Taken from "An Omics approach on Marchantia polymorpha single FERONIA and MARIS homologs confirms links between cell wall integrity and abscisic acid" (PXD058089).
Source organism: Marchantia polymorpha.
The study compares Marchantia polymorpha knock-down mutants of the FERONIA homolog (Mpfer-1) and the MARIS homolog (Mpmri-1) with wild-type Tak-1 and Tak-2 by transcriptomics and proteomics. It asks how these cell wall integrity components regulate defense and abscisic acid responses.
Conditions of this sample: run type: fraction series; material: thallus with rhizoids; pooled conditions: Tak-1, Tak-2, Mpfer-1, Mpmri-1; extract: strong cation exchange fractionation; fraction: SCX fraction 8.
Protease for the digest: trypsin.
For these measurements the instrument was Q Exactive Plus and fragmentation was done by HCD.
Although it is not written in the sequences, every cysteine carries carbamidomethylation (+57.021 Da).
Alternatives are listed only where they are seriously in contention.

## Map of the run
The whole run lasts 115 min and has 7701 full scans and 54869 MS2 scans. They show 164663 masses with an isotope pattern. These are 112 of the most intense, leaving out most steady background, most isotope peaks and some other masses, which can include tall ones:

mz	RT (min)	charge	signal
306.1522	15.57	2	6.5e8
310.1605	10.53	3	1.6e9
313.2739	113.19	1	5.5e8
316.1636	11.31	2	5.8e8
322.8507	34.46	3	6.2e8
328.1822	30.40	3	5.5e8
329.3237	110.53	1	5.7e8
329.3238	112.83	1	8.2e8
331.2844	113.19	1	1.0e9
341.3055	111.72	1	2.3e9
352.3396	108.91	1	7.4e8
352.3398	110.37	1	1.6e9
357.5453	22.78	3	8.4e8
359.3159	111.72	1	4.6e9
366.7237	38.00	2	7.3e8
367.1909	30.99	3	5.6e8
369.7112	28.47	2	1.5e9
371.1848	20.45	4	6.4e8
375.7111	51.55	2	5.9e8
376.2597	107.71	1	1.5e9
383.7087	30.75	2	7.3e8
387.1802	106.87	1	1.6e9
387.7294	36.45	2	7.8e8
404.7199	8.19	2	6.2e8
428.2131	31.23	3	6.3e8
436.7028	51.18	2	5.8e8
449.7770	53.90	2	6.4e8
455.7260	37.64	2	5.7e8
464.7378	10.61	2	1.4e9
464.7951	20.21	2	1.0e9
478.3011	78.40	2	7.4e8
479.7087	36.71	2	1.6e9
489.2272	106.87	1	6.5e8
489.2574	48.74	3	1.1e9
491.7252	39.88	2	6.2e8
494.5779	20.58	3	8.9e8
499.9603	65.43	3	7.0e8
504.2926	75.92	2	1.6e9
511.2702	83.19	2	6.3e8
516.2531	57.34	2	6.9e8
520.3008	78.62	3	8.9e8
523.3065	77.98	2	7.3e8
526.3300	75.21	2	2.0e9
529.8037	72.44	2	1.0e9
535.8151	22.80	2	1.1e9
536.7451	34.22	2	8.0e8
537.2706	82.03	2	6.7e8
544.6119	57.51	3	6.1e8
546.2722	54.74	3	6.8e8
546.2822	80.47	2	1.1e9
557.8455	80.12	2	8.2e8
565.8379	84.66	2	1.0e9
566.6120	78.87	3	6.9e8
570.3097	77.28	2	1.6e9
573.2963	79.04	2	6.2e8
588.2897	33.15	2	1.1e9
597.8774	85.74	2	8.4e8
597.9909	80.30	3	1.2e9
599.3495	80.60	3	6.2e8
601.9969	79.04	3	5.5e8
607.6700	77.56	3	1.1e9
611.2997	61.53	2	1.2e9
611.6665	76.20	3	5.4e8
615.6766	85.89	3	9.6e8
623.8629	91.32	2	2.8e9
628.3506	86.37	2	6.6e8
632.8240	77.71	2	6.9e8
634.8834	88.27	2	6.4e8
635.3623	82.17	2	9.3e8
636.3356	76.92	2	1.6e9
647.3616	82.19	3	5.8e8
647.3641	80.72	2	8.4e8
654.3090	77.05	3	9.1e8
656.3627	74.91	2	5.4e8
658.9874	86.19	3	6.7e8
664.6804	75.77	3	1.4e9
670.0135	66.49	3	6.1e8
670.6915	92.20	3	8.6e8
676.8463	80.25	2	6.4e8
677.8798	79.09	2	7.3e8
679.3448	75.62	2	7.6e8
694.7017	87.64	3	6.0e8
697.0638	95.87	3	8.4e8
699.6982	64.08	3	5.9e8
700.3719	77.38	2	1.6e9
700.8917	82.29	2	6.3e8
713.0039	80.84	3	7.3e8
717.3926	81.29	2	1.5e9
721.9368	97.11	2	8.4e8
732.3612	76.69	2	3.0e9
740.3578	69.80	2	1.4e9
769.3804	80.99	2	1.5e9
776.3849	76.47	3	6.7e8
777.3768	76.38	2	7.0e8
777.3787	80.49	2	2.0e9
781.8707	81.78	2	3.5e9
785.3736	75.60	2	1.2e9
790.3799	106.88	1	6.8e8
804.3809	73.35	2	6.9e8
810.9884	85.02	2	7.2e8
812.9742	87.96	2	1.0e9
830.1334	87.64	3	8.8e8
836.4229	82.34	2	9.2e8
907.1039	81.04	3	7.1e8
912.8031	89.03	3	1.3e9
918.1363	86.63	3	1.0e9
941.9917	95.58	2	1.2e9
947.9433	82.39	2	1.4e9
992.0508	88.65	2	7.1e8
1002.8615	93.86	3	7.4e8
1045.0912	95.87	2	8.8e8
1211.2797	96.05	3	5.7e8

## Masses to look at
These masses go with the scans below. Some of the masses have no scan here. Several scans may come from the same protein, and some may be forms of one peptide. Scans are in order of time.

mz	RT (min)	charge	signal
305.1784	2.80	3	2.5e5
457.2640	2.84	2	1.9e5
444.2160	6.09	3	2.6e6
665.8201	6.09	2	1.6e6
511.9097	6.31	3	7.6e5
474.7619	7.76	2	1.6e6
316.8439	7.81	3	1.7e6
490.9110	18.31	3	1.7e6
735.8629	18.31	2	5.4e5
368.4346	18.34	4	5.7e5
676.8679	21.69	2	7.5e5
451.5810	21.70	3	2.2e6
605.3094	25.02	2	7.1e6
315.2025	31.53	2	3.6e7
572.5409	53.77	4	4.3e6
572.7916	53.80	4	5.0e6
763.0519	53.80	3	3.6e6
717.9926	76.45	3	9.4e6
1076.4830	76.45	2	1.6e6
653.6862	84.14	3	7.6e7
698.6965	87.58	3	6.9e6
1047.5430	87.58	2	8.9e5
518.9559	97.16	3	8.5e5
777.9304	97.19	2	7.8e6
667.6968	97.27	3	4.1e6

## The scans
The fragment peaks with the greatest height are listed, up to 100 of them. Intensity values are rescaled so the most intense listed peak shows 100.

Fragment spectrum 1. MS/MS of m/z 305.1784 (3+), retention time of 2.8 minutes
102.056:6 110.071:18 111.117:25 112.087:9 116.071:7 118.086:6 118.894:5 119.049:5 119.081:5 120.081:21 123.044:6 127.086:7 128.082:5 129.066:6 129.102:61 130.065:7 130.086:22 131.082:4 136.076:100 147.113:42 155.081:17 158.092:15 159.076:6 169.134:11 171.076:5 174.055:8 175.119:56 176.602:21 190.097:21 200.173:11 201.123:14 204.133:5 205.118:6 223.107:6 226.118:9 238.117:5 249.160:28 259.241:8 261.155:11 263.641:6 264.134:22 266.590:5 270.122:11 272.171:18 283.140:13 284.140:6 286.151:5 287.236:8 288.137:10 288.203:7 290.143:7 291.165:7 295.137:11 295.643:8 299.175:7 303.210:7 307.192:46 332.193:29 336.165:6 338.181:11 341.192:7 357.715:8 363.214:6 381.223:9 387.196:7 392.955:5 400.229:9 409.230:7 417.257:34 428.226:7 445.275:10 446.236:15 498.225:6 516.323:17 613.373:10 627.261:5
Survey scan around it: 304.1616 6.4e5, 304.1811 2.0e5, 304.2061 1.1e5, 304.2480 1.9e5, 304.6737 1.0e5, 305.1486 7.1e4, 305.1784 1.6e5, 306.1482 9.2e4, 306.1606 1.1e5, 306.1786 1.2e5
Assigned peaks:
175.119: y1 +R
303.210: y2 +K
417.257: y3 +N
516.323: y4 +V
613.373: y5 +P
307.192: y5++
357.715: y6++ +T
158.092: y1-NH3
400.229: y3-NH3
283.140: b3-H2O
299.175: p-H2O+++
112.087: immonium R-NH3
Top candidate: QATPVNKR (confidence 99%)
Protein: Uncharacterized protein (AXG93_1713s1100, A0A176VQZ3)

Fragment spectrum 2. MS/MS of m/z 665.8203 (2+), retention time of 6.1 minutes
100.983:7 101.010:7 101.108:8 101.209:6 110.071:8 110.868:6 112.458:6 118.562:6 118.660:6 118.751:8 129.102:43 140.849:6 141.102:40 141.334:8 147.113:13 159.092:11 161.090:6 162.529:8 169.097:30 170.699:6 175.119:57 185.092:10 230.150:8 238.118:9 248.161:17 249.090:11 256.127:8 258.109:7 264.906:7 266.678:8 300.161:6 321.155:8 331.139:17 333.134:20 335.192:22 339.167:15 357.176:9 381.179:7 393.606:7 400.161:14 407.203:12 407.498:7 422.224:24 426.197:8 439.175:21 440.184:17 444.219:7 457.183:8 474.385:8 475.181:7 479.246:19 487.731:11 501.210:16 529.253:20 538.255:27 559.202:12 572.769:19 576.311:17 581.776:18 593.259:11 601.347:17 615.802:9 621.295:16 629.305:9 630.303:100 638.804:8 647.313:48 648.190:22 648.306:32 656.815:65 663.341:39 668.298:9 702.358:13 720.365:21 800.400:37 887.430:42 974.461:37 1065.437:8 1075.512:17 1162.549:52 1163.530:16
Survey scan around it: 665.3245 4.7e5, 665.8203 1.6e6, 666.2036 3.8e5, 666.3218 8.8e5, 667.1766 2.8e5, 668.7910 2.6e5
Assigned peaks:
175.119: y1 +R
576.311: y5
663.341: y6 +S
800.400: y7 +H
887.430: y8 +S
444.219: y8++
974.461: y9 +S
487.731: y9++
1075.512: y10 +T
538.255: y10++
1162.549: y11 +S
581.776: y11++
630.303: y12++ +P
169.097: b2 +AP
256.127: b3 +S
357.176: b4 +T
668.298: b7 +SSH
529.253: y10-H2O++
572.769: y11-H2O++
621.295: y12-H2O++
238.118: b3-H2O
339.167: b4-H2O
426.197: b5-H2O
141.102: a2
656.815: p-H2O++
185.092: internal-PS
110.071: immonium H
Top candidate: APSTSSHSSSQVR (confidence 99%)
Protein: Uncharacterized protein (AXG93_1713s1100, A0A176VQZ3)

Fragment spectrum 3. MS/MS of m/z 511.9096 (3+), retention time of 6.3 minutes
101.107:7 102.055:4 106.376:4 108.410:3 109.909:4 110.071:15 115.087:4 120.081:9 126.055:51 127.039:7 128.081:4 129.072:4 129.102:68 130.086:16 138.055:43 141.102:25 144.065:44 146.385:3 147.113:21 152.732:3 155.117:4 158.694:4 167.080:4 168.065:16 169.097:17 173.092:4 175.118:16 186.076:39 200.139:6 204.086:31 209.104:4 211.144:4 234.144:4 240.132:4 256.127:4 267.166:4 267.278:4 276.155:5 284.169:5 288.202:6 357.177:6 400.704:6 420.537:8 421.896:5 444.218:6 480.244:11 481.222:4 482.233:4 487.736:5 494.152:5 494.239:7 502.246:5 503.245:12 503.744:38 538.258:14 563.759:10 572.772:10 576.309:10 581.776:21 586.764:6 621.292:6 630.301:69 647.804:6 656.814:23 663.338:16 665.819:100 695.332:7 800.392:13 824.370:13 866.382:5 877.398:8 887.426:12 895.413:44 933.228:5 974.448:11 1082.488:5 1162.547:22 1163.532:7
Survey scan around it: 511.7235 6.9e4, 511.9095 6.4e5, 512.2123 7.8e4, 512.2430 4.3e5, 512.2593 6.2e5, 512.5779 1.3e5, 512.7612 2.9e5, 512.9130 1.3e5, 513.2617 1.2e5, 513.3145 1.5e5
Assigned peaks:
175.118: y1 +R
576.309: y5
663.338: y6 +S
800.392: y7 +H
400.704: y7++
887.426: y8 +S
974.448: y9 +S
487.736: y9++
538.258: y10++ +T
1162.547: y11 +S
581.776: y11++
630.301: y12++ +P
420.537: y12+++
169.097: b2 +AP
256.127: b3 +S
357.177: b4 +T
572.772: y11-H2O++
621.292: y12-H2O++
141.102: a2
138.055: ox HexNAc fragment
144.065: ox HexNAc fragment
168.065: ox HexNAc-2H2O
186.076: ox HexNAc-H2O
204.086: ox HexNAc
665.819: Y0++
110.071: immonium H
Top candidate: APSTSSHSSSQVR with O-linked sugar of composition HexNAc1 (+203.079 Da) (unlocalised) (confidence 90%)
Protein: Uncharacterized protein (AXG93_1713s1100, A0A176VQZ3)

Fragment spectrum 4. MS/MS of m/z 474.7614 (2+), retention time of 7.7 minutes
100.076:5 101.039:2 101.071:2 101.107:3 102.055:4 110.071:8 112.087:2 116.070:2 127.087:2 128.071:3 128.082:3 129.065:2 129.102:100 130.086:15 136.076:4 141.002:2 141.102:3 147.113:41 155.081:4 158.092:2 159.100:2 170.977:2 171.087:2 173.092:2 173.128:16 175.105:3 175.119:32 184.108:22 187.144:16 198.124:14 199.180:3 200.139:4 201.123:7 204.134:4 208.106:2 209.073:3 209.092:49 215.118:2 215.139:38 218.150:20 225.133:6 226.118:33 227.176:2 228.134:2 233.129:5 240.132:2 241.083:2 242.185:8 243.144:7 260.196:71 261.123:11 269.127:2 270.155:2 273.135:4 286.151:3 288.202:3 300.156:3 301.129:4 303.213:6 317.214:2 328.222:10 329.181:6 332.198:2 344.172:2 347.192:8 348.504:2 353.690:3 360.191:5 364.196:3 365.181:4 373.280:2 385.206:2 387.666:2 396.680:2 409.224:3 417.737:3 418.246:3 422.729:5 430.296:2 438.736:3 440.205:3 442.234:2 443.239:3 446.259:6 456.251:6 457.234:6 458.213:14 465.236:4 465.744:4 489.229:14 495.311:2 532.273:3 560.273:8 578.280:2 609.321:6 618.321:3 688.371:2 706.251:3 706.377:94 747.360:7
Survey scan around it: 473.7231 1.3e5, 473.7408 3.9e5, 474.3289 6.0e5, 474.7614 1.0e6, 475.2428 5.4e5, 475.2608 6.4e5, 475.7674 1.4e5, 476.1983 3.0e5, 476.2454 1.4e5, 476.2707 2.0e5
Assigned peaks:
147.113: y1 +K
218.150: y2 +A
347.192: y3 +E
446.259: y4 +V
609.321: y5 +Y
706.377: y6 +P
353.690: y6++
417.737: y7++ +K
243.144: b2 +NK
129.102: y1-H2O
130.086: y1-NH3
200.139: y2-H2O
201.123: y2-NH3
329.181: y3-H2O
215.118: y4-NH3++
688.371: y6-H2O
409.224: y7-NH3++
225.133: b2-H2O
226.118: b2-NH3
300.156: internal-VEA
360.191: internal-PYV
489.229: internal-PYVE
560.273: internal-PYVEA
101.107: immonium K
102.055: immonium E
136.076: immonium Y
Top candidate: NKPYVEAK (confidence 98%)
Protein: ubiquitinyl hydrolase 1 (AXG93_3128s1050, A0A176WDZ8)

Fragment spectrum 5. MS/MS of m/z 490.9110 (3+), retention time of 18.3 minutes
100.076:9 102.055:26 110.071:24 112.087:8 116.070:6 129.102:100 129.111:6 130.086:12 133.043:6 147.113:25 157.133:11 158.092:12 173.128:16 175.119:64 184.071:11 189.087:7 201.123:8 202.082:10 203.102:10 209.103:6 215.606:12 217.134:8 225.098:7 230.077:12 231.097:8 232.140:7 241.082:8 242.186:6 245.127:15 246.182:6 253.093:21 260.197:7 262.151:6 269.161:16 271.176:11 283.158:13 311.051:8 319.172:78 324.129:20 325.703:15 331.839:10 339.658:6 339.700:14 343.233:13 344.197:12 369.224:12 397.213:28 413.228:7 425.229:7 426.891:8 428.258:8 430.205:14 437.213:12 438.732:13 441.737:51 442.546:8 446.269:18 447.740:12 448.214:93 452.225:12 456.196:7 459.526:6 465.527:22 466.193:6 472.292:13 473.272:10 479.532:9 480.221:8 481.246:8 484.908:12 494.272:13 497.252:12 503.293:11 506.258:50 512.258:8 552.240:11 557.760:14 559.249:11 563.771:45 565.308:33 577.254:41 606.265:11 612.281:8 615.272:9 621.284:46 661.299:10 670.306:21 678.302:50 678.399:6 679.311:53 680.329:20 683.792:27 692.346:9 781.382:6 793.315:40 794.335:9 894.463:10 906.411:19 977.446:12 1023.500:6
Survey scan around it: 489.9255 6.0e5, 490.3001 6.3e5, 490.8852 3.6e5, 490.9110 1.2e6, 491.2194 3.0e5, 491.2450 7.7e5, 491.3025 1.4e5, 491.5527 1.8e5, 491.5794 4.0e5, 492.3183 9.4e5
Assigned peaks:
175.119: y1 +R
262.151: y2 +S
319.172: y3 +G
448.214: y4 +E
577.254: y5 +E
678.302: y6 +T
339.658: y6++
906.411: y8 +LD
977.446: y9 +A
557.760: y10++ +H
615.272: y11++ +D
242.186: b2 +IK
494.272: b4 +DH
565.308: b5 +A
283.158: b5++
678.399: b6 +L
339.700: b6++
397.213: b7++ +D
894.463: b8 +T
447.740: b8++
1023.500: b9 +E
512.258: b9++
158.092: y1-NH3
245.127: y2-NH3
430.205: y4-H2O
215.606: y4-H2O++
559.249: y5-H2O
480.221: y9-H2O++
606.265: y11-H2O++
670.306: y12-H2O++
438.732: b8-H2O++
484.908: p-H2O+++
203.102: internal-TE-CO
209.103: internal-HA
225.098: internal-DH-CO
231.097: internal-TE
253.093: internal-DH
324.129: internal-DHA
437.213: internal-DHAL
452.225: internal-KDHA
102.055: immonium E
110.071: immonium H
112.087: immonium R-NH3
Top candidate: IKDHALDTEEGSR (confidence 99%)
Protein: Tetratricopeptide repeat-containing protein (Mp_6g11040, A0AAF6BQS7)

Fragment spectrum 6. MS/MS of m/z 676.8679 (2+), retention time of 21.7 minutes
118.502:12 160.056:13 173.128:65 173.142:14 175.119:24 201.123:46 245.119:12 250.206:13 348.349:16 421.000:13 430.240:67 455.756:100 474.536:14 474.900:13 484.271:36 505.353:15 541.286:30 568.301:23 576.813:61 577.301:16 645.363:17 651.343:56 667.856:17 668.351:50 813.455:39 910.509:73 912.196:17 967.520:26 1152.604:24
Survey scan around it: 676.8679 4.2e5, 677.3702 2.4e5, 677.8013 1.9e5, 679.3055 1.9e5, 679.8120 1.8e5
Assigned peaks:
175.119: y1 +R
430.240: y4 +PGT
645.363: y6 +SK
813.455: y8 +PA
910.509: y9 +P
455.756: y9++
967.520: y10 +G
484.271: y10++
541.286: y11++ +N
1152.604: y12 +A
576.813: y12++
201.123: b2 +SI
568.301: y12-NH3++
173.128: a2
667.856: p-H2O++
668.351: p-NH3++
Top candidate: SIANGPPASKPGTR (confidence 99%)
Protein: ubiquitinyl hydrolase 1 (AXG93_3128s1050, A0A176WDZ8)

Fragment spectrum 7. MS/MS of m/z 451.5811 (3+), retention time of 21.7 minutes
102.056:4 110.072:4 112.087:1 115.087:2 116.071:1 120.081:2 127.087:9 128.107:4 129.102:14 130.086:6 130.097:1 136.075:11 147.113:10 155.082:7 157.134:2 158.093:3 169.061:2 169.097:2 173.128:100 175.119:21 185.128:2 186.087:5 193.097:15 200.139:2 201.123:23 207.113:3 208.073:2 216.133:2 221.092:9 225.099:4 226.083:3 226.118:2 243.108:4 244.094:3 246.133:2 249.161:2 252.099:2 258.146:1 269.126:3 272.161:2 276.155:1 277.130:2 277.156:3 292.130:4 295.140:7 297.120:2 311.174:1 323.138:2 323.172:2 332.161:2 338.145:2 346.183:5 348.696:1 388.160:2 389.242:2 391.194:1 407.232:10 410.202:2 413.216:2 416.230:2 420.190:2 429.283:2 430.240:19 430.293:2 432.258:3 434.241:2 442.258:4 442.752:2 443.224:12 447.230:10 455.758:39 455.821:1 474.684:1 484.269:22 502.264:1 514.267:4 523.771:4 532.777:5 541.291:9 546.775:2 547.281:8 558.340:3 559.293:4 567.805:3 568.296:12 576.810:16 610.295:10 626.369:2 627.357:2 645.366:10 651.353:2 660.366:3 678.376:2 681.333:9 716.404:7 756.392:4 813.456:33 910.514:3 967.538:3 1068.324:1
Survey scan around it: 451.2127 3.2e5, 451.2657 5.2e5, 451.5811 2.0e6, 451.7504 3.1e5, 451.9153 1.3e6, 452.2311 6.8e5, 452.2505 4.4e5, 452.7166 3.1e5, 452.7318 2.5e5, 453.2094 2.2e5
Same neutral mass as scan 6, in a different charge state and at about the same time. The peaks in common include scan 6's y6, y8, y9, y9++, y10, y10++, y11++ and y12++.
Assigned peaks:
175.119: y1 +R
430.240: y4 +PGT
558.340: y5 +K
645.366: y6 +S
716.404: y7 +A
813.456: y8 +P
407.232: y8++
910.514: y9 +P
455.758: y9++
967.538: y10 +G
484.269: y10++
541.291: y11++ +N
576.810: y12++ +A
201.123: b2 +SI
272.161: b3 +A
443.224: b5 +NG
158.093: y1-NH3
413.216: y4-NH3
207.113: y4-NH3++
627.357: y6-H2O
532.777: y11-NH3++
567.805: y12-H2O++
568.296: y12-NH3++
502.264: b11-NH3++
173.128: a2
127.087: internal-GP-CO
155.082: internal-GP
157.134: internal-IA-CO
169.097: internal-PA
185.128: internal-IA
186.087: internal-AN
216.133: internal-SK
243.108: internal-ANG
269.126: internal-NGP
323.172: internal-GPPA
112.087: immonium R-NH3
Top candidate: SIANGPPASKPGTR (confidence 99%)
Protein: ubiquitinyl hydrolase 1 (AXG93_3128s1050, A0A176WDZ8)
Further peaks fit a co-eluting peptide: GYAYTGGGR [z=2] - b2 221.092, b3 292.130, y4 346.183, y5 447.230, y6 610.295, y7 681.333

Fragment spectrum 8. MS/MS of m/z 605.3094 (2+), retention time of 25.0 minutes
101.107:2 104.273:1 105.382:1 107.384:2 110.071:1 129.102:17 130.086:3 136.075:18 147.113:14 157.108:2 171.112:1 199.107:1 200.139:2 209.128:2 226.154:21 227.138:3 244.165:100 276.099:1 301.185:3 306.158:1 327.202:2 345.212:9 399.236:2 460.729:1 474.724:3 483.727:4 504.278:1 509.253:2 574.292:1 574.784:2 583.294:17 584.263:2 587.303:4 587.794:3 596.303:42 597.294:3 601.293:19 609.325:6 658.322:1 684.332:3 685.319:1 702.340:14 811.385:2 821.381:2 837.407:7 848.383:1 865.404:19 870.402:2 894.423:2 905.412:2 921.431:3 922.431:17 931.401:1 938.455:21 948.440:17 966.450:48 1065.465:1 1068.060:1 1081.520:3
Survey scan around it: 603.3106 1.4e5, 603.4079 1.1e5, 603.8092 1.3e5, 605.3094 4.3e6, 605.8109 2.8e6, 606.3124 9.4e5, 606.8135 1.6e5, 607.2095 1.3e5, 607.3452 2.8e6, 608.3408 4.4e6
Assigned peaks:
147.113: y1 +K
244.165: y2 +P
345.212: y3 +T
609.325: y5 +TY
811.385: y7 +SD
399.236: b3 +RLE
601.293: b5 +SD
702.340: b6 +T
865.404: b7 +Y
966.450: b8 +T
483.727: b8++
129.102: y1-H2O
130.086: y1-NH3
226.154: y2-H2O
227.138: y2-NH3
327.202: y3-H2O
584.263: b5-NH3
684.332: b6-H2O
685.319: b6-NH3
848.383: b7-NH3
948.440: b8-H2O
474.724: b8-H2O++
837.407: a7
938.455: a8
596.303: p-H2O++
171.112: internal-TP-CO
199.107: internal-TP
101.107: immonium K
136.075: immonium Y
Top candidate: RLESDTYTPK (confidence 99%)
Protein: ubiquitinyl hydrolase 1 (AXG93_3128s1050, A0A176WDZ8)

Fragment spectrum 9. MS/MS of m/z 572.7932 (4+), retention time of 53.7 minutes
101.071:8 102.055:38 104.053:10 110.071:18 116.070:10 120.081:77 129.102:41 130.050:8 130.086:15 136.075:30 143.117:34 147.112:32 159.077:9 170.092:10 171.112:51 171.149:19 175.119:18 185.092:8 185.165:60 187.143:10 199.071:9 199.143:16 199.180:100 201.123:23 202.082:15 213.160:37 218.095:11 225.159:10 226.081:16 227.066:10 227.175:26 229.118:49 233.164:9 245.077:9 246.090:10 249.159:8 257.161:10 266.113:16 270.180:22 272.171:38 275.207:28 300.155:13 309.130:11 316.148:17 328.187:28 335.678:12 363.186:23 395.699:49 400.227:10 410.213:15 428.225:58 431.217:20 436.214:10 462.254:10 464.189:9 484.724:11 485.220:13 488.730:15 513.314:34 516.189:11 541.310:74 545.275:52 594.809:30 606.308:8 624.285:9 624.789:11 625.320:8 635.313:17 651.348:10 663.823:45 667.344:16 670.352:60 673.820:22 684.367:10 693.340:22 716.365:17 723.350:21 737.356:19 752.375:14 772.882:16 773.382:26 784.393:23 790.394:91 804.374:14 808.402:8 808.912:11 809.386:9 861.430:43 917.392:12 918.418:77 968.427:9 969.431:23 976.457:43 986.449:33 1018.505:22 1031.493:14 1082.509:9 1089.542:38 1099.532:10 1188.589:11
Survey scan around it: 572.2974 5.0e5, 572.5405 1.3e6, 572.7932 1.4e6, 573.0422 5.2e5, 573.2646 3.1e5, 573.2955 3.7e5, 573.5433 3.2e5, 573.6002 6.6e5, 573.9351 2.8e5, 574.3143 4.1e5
Assigned peaks:
147.112: y1 +K
275.207: y2 +K
606.308: y5 +SED
693.340: y6 +S
790.394: y7 +P
395.699: y7++
861.430: y8 +A
431.217: y8++
976.457: y9 +D
488.730: y9++
1089.542: y10 +L
545.275: y10++
594.809: y11++ +V
651.348: y12++ +L
752.375: y14++ +SD
428.225: b4
541.310: b5 +I
670.352: b6 +E
335.678: b6++
784.393: b7 +N
436.214: b8++ +S
986.449: b9 +D
1099.532: b10 +L
129.102: y1-H2O
130.086: y1-NH3
410.213: b4-H2O
968.427: b9-H2O
969.431: b9-NH3
484.724: b9-H2O++
485.220: b9-NH3++
1082.509: b10-NH3
400.227: a4
513.314: a5
300.155: internal-LDA
316.148: internal-SDL
328.187: internal-DLV
516.189: internal-PSSED
102.055: immonium E
Top candidate: RPSSIENSDLVLDAPSSEDKK at M+1 (confidence 99%)
Protein: ubiquitinyl hydrolase 1 (AXG93_3128s1050, A0A176WDZ8)

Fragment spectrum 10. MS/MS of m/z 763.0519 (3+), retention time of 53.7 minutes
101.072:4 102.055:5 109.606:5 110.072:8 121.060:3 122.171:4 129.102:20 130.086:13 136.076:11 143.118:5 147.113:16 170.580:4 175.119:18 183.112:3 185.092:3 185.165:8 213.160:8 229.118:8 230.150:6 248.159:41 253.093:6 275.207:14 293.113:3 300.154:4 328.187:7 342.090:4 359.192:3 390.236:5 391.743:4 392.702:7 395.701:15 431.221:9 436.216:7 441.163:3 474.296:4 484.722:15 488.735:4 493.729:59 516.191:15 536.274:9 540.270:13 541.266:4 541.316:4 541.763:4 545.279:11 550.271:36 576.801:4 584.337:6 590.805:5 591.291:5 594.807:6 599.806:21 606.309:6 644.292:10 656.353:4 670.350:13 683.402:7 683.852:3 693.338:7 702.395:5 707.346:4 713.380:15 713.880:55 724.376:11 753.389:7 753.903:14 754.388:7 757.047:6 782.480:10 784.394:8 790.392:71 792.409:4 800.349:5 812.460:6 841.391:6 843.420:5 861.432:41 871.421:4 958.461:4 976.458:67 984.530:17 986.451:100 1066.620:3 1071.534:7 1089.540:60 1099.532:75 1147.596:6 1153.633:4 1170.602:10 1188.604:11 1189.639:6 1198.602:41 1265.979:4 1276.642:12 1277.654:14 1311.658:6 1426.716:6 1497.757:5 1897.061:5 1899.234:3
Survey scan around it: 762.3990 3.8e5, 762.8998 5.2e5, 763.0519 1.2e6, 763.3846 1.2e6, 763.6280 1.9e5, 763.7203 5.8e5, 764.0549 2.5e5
Assigned peaks:
147.113: y1 +K
275.207: y2 +K
390.236: y3 +D
606.309: y5 +SE
693.338: y6 +S
790.392: y7 +P
395.701: y7++
861.432: y8 +A
431.221: y8++
976.458: y9 +D
488.735: y9++
1089.540: y10 +L
545.279: y10++
1188.604: y11 +V
594.807: y11++
670.350: b6
784.394: b7 +N
392.702: b7++
871.421: b8 +S
436.216: b8++
986.451: b9 +D
493.729: b9++
1099.532: b10 +L
550.271: b10++
1198.602: b11 +V
599.806: b11++
656.353: b12++ +L
1426.716: b13 +D
1497.757: b14 +A
129.102: y1-H2O
130.086: y1-NH3
843.420: y8-H2O
1071.534: y10-H2O
536.274: y10-H2O++
1170.602: y11-H2O
484.722: b9-H2O++
541.266: b10-H2O++
541.763: b10-NH3++
590.805: b11-H2O++
591.291: b11-NH3++
958.461: a9
757.047: p-H2O+++
185.092: internal-PS
185.165: internal-LV-CO
213.160: internal-LV
229.118: internal-DL
300.154: internal-LDA
328.187: internal-DLV
516.191: internal-PSSED
644.292: internal-PSSEDK
102.055: immonium E
Top candidate: RPSSIENSDLVLDAPSSEDKK (confidence 99%)
Protein: ubiquitinyl hydrolase 1 (AXG93_3128s1050, A0A176WDZ8)

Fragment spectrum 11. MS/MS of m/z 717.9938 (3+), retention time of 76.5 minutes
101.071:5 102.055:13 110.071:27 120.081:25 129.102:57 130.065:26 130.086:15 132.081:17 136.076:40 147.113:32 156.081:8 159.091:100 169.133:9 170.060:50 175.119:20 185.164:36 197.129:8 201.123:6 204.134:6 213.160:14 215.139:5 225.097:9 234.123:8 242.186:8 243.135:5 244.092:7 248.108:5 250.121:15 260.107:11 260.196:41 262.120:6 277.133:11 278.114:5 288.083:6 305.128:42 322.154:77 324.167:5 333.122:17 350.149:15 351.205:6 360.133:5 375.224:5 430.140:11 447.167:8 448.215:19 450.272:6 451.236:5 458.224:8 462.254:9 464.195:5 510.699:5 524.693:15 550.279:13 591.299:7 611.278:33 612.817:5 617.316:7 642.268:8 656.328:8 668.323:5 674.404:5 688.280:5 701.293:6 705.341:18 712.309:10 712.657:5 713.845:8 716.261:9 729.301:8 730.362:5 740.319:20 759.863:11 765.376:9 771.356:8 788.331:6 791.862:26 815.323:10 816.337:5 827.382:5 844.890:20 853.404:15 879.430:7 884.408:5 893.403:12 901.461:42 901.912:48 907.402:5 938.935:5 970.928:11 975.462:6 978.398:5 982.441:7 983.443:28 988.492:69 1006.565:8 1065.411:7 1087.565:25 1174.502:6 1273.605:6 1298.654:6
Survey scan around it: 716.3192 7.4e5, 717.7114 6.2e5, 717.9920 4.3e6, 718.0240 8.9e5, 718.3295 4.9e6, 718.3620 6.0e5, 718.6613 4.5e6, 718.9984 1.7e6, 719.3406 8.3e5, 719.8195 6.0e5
Assigned peaks:
147.113: y1 +K
260.196: y2 +I
375.224: y3 +D
462.254: y4 +S
591.299: y5 +E
705.341: y6 +N
901.461: y8 +PV
451.236: y8++
988.492: y9 +S
1087.565: y10 +V
612.817: y11++ +H
656.328: y12++ +S
713.845: y13++ +D
771.356: y14++ +D
844.890: y15++ +F
901.912: y16++ +N
983.443: y17++ +Y
350.149: b2 +WY
464.195: b3 +N
1065.411: b8
129.102: y1-H2O
130.086: y1-NH3
893.403: y16-NH3++
447.167: b3-NH3
524.693: b8-NH3++
322.154: a2
712.309: p-NH3+++
169.133: internal-PV-CO
197.129: internal-PV
225.097: internal-SH
234.123: internal-NF-CO
244.092: internal-NE
262.120: internal-NF
278.114: internal-YN
324.167: internal-SHV
642.268: internal-PVNESD
102.055: immonium E
110.071: immonium H
120.081: immonium F
136.076: immonium Y
159.091: immonium W
Top candidate: WYNFDDSHVSPVNESDIK (confidence 99%)
Protein: ubiquitinyl hydrolase 1 (AXG93_3128s1050, A0A176WDZ8)
Further peaks fit a co-eluting peptide: KLPGPVVGEEYELEYGTDR [z=3] - y1 175.119, b2 242.186, y4 448.215, y5 611.278, y6 740.319, y7 853.404, y8 982.441, b12 1298.654

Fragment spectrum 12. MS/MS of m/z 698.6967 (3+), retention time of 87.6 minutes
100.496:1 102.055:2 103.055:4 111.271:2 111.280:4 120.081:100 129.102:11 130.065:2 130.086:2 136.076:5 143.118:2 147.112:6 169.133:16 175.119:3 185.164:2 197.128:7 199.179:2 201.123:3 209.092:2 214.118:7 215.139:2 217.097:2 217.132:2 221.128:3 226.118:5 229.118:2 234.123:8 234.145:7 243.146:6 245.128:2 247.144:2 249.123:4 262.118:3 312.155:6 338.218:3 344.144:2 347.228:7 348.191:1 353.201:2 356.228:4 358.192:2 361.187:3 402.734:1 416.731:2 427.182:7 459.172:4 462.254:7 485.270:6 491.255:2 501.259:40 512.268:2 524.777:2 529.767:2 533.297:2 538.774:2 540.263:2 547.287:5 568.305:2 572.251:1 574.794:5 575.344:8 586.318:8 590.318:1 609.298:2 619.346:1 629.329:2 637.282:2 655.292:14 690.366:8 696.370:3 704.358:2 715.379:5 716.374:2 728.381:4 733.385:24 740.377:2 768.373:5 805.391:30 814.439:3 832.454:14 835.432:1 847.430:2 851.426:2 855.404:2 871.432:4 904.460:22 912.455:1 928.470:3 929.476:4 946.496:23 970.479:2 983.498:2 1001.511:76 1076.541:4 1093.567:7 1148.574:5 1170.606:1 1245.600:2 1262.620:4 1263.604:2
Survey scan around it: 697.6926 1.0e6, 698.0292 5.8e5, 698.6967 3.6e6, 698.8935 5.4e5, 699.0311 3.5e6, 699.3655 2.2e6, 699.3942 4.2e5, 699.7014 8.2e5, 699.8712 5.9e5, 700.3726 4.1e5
Assigned peaks:
147.112: y1 +K
234.145: y2 +S
347.228: y3 +L
462.254: y4 +D
575.344: y5 +L
690.366: y6 +D
805.391: y7 +D
904.460: y8 +V
1001.511: y9 +P
501.259: y9++
1148.574: y10 +F
574.794: y10++
1262.620: y11 +N
243.146: b2 +NK
356.228: b3 +L
485.270: b4 +E
586.318: b5 +T
733.385: b6 +F
832.454: b7 +V
416.731: b7++
946.496: b8 +N
1093.567: b9 +F
547.287: b9++
129.102: y1-H2O
130.086: y1-NH3
983.498: y9-H2O
1245.600: y11-NH3
226.118: b2-NH3
338.218: b3-H2O
568.305: b5-H2O
715.379: b6-H2O
358.192: b6-H2O++
814.439: b7-H2O
929.476: b8-NH3
1076.541: b9-NH3
538.774: b9-NH3++
169.133: internal-PV-CO
197.128: internal-PV
201.123: internal-LS
214.118: internal-VN
217.132: internal-FP-CO
221.128: internal-TF-CO
229.118: internal-DL
234.123: internal-NF-CO
245.128: internal-FP
247.144: internal-FV
249.123: internal-TF
262.118: internal-NF
312.155: internal-PVD
344.144: internal-DDL
348.191: internal-TFV
361.187: internal-FVN
427.182: internal-PVDD
459.172: internal-DDLD
540.263: internal-PVDDL
655.292: internal-PVDDLD
102.055: immonium E
120.081: immonium F
Top candidate: NKLETFVNFPVDDLDLSK (confidence 99%)
Protein: ubiquitinyl hydrolase 1 (AXG93_3128s1050, A0A176WDZ8)

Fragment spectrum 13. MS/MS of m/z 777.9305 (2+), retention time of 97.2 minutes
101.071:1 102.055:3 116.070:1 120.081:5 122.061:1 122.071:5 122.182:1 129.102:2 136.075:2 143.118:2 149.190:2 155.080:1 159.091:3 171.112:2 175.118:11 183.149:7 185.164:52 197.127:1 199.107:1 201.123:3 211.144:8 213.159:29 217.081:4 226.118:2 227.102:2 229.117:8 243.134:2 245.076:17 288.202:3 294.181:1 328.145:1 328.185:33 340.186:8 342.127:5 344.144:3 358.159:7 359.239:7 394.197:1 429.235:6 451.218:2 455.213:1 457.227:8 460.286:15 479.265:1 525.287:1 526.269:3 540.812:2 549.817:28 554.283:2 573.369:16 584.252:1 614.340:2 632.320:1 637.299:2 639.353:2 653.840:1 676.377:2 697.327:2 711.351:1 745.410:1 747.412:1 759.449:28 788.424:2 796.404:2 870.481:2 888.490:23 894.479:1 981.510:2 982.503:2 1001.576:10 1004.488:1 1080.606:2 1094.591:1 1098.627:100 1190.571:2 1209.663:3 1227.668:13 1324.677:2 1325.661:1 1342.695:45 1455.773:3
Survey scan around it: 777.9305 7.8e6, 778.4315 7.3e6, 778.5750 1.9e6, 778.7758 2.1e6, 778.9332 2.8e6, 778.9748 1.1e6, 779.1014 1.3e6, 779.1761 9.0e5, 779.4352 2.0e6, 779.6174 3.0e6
Assigned peaks:
175.118: y1 +R
288.202: y2 +I
359.239: y3 +A
460.286: y4 +T
573.369: y5 +L
759.449: y6 +W
888.490: y7 +E
1001.576: y8 +L
1098.627: y9 +P
549.817: y9++
1227.668: y10 +E
614.340: y10++
1342.695: y11 +D
1455.773: y12 +L
213.159: b2 +VL
328.185: b3 +D
457.227: b4 +E
554.283: b5 +P
796.404: b7 +LE
870.481: y7-H2O
1080.606: y9-H2O
540.812: y9-H2O++
1209.663: y10-H2O
1324.677: y11-H2O
1325.661: y11-NH3
185.164: a2
429.235: a4
183.149: internal-PL-CO
199.107: internal-EP-CO
201.123: internal-LD-CO
211.144: internal-PL
217.081: internal-DE-CO
227.102: internal-EP
229.117: internal-LD
243.134: internal-LE
245.076: internal-DE
340.186: internal-EPL
342.127: internal-DEP
358.159: internal-LDE
455.213: internal-LDEP
102.055: immonium E
159.091: immonium W
Top candidate: VLDEPLEWLTAIR (confidence 99%)
Protein: ubiquitinyl hydrolase 1 (AXG93_3128s1050, A0A176WDZ8)

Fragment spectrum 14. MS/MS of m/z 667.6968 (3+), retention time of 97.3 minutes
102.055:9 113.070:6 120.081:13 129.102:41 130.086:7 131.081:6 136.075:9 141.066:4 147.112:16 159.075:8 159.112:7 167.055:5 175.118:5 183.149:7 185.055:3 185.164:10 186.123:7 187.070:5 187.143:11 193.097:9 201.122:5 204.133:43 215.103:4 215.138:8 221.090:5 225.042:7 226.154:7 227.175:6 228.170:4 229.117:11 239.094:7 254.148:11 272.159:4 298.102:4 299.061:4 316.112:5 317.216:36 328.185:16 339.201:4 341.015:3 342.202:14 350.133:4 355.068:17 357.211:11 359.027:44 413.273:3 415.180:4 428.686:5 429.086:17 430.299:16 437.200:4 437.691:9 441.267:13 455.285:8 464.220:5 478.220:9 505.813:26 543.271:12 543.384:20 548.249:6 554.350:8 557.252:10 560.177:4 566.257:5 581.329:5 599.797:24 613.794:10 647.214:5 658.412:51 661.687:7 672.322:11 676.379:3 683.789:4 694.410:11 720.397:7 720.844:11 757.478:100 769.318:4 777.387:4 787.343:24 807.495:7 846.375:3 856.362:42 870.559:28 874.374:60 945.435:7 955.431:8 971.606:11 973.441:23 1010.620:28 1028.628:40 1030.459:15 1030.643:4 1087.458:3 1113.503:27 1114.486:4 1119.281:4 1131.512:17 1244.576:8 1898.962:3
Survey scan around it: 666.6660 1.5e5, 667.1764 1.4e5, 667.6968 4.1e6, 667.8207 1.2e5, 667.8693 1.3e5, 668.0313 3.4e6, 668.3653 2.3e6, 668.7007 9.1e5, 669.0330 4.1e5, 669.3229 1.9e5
Assigned peaks:
147.112: y1 +K
204.133: y2 +G
317.216: y3 +L
159.112: y3++
430.299: y4 +L
543.384: y5 +L
658.412: y6 +D
757.478: y7 +V
870.559: y8 +L
971.606: y9 +T
1028.628: y10 +G
228.170: b2 +KV
357.211: b3 +E
543.271: b5 +GE
672.322: b6 +E
787.343: b7 +D
874.374: b8 +S
437.691: b8++
973.441: b9 +V
1030.459: b10 +G
1131.512: b11 +T
566.257: b11++
129.102: y1-H2O
130.086: y1-NH3
186.123: y2-H2O
413.273: y4-NH3
1010.620: y10-H2O
505.813: y10-H2O++
339.201: b3-H2O
856.362: b8-H2O
428.686: b8-H2O++
955.431: b9-H2O
478.220: b9-H2O++
1113.503: b11-H2O
1114.486: b11-NH3
557.252: b11-H2O++
613.794: b12-H2O++
720.844: b14-H2O++
777.387: b15-H2O++
846.375: a8
661.687: p-H2O+++
131.081: internal-GT-CO
141.066: internal-GT-H2O
159.075: internal-GT
187.070: internal-EG
187.143: internal-TL-CO
201.122: internal-VE-CO
215.103: internal-VD
215.138: internal-TL
227.175: internal-LL
229.117: internal-VE
254.148: internal-GTL-H2O
272.159: internal-GTL
298.102: internal-EGE-H2O
316.112: internal-EGE
328.185: internal-LVD
342.202: internal-DLL
415.180: internal-VEGE
441.267: internal-LVDL
455.285: internal-DLLL
102.055: immonium E
Top candidate: KVEGEEDSVGTLVDLLLGK (confidence 99%)
Protein: Uncharacterized protein (AXG93_1713s1100, A0A176VQZ3)

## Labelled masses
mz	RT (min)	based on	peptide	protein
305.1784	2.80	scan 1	QATPVNKR	Uncharacterized protein (A0A176VQZ3)
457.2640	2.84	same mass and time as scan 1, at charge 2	QATPVNKR	Uncharacterized protein (A0A176VQZ3)
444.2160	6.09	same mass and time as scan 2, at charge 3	APSTSSHSSSQVR	Uncharacterized protein (A0A176VQZ3)
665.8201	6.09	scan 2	APSTSSHSSSQVR	Uncharacterized protein (A0A176VQZ3)
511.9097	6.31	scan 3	APSTSSHSSSQVR with O-linked sugar of composition HexNAc1 (+203.079 Da); the site is not settled	Uncharacterized protein (A0A176VQZ3)
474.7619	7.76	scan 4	NKPYVEAK	ubiquitinyl hydrolase 1 (A0A176WDZ8)
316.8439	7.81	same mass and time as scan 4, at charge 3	NKPYVEAK	ubiquitinyl hydrolase 1 (A0A176WDZ8)
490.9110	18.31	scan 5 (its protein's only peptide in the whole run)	IKDHALDTEEGSR	Tetratricopeptide repeat-containing protein (A0AAF6BQS7) (rests on one peptide)
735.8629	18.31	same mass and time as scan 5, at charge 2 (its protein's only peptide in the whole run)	IKDHALDTEEGSR	Tetratricopeptide repeat-containing protein (A0AAF6BQS7) (rests on one peptide)
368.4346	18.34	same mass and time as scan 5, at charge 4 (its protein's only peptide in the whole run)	IKDHALDTEEGSR	Tetratricopeptide repeat-containing protein (A0AAF6BQS7) (rests on one peptide)
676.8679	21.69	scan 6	SIANGPPASKPGTR	ubiquitinyl hydrolase 1 (A0A176WDZ8)
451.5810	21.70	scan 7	SIANGPPASKPGTR	ubiquitinyl hydrolase 1 (A0A176WDZ8)
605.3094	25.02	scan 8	RLESDTYTPK	ubiquitinyl hydrolase 1 (A0A176WDZ8)
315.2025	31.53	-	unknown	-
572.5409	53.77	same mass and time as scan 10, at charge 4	RPSSIENSDLVLDAPSSEDKK	ubiquitinyl hydrolase 1 (A0A176WDZ8)
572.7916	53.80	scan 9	RPSSIENSDLVLDAPSSEDKK at M+1	ubiquitinyl hydrolase 1 (A0A176WDZ8)
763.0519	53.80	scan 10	RPSSIENSDLVLDAPSSEDKK	ubiquitinyl hydrolase 1 (A0A176WDZ8)
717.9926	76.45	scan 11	WYNFDDSHVSPVNESDIK	ubiquitinyl hydrolase 1 (A0A176WDZ8)
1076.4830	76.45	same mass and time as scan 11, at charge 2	WYNFDDSHVSPVNESDIK	ubiquitinyl hydrolase 1 (A0A176WDZ8)
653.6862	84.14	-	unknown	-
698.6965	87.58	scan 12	NKLETFVNFPVDDLDLSK	ubiquitinyl hydrolase 1 (A0A176WDZ8)
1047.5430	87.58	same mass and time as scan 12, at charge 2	NKLETFVNFPVDDLDLSK	ubiquitinyl hydrolase 1 (A0A176WDZ8)
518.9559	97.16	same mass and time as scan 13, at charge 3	VLDEPLEWLTAIR	ubiquitinyl hydrolase 1 (A0A176WDZ8)
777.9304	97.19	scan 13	VLDEPLEWLTAIR	ubiquitinyl hydrolase 1 (A0A176WDZ8)
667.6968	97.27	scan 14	KVEGEEDSVGTLVDLLLGK	Uncharacterized protein (A0A176VQZ3)

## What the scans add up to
- Scans 1, 2, 3 and 14: 3 peptides of Uncharacterized protein (AXG93_1713s1100, A0A176VQZ3). These scans cover residues 390-408, 619-626 and 1361-1373 of its 1536 residues.
- Scans 4, 6, 7, 8, 9, 10, 11, 12 and 13: 7 peptides of ubiquitinyl hydrolase 1 (AXG93_3128s1050, A0A176WDZ8). These scans cover residues 89-109, 290-303, 451-458, 584-596, 622-631, 877-894 and 936-953 of its 1009 residues.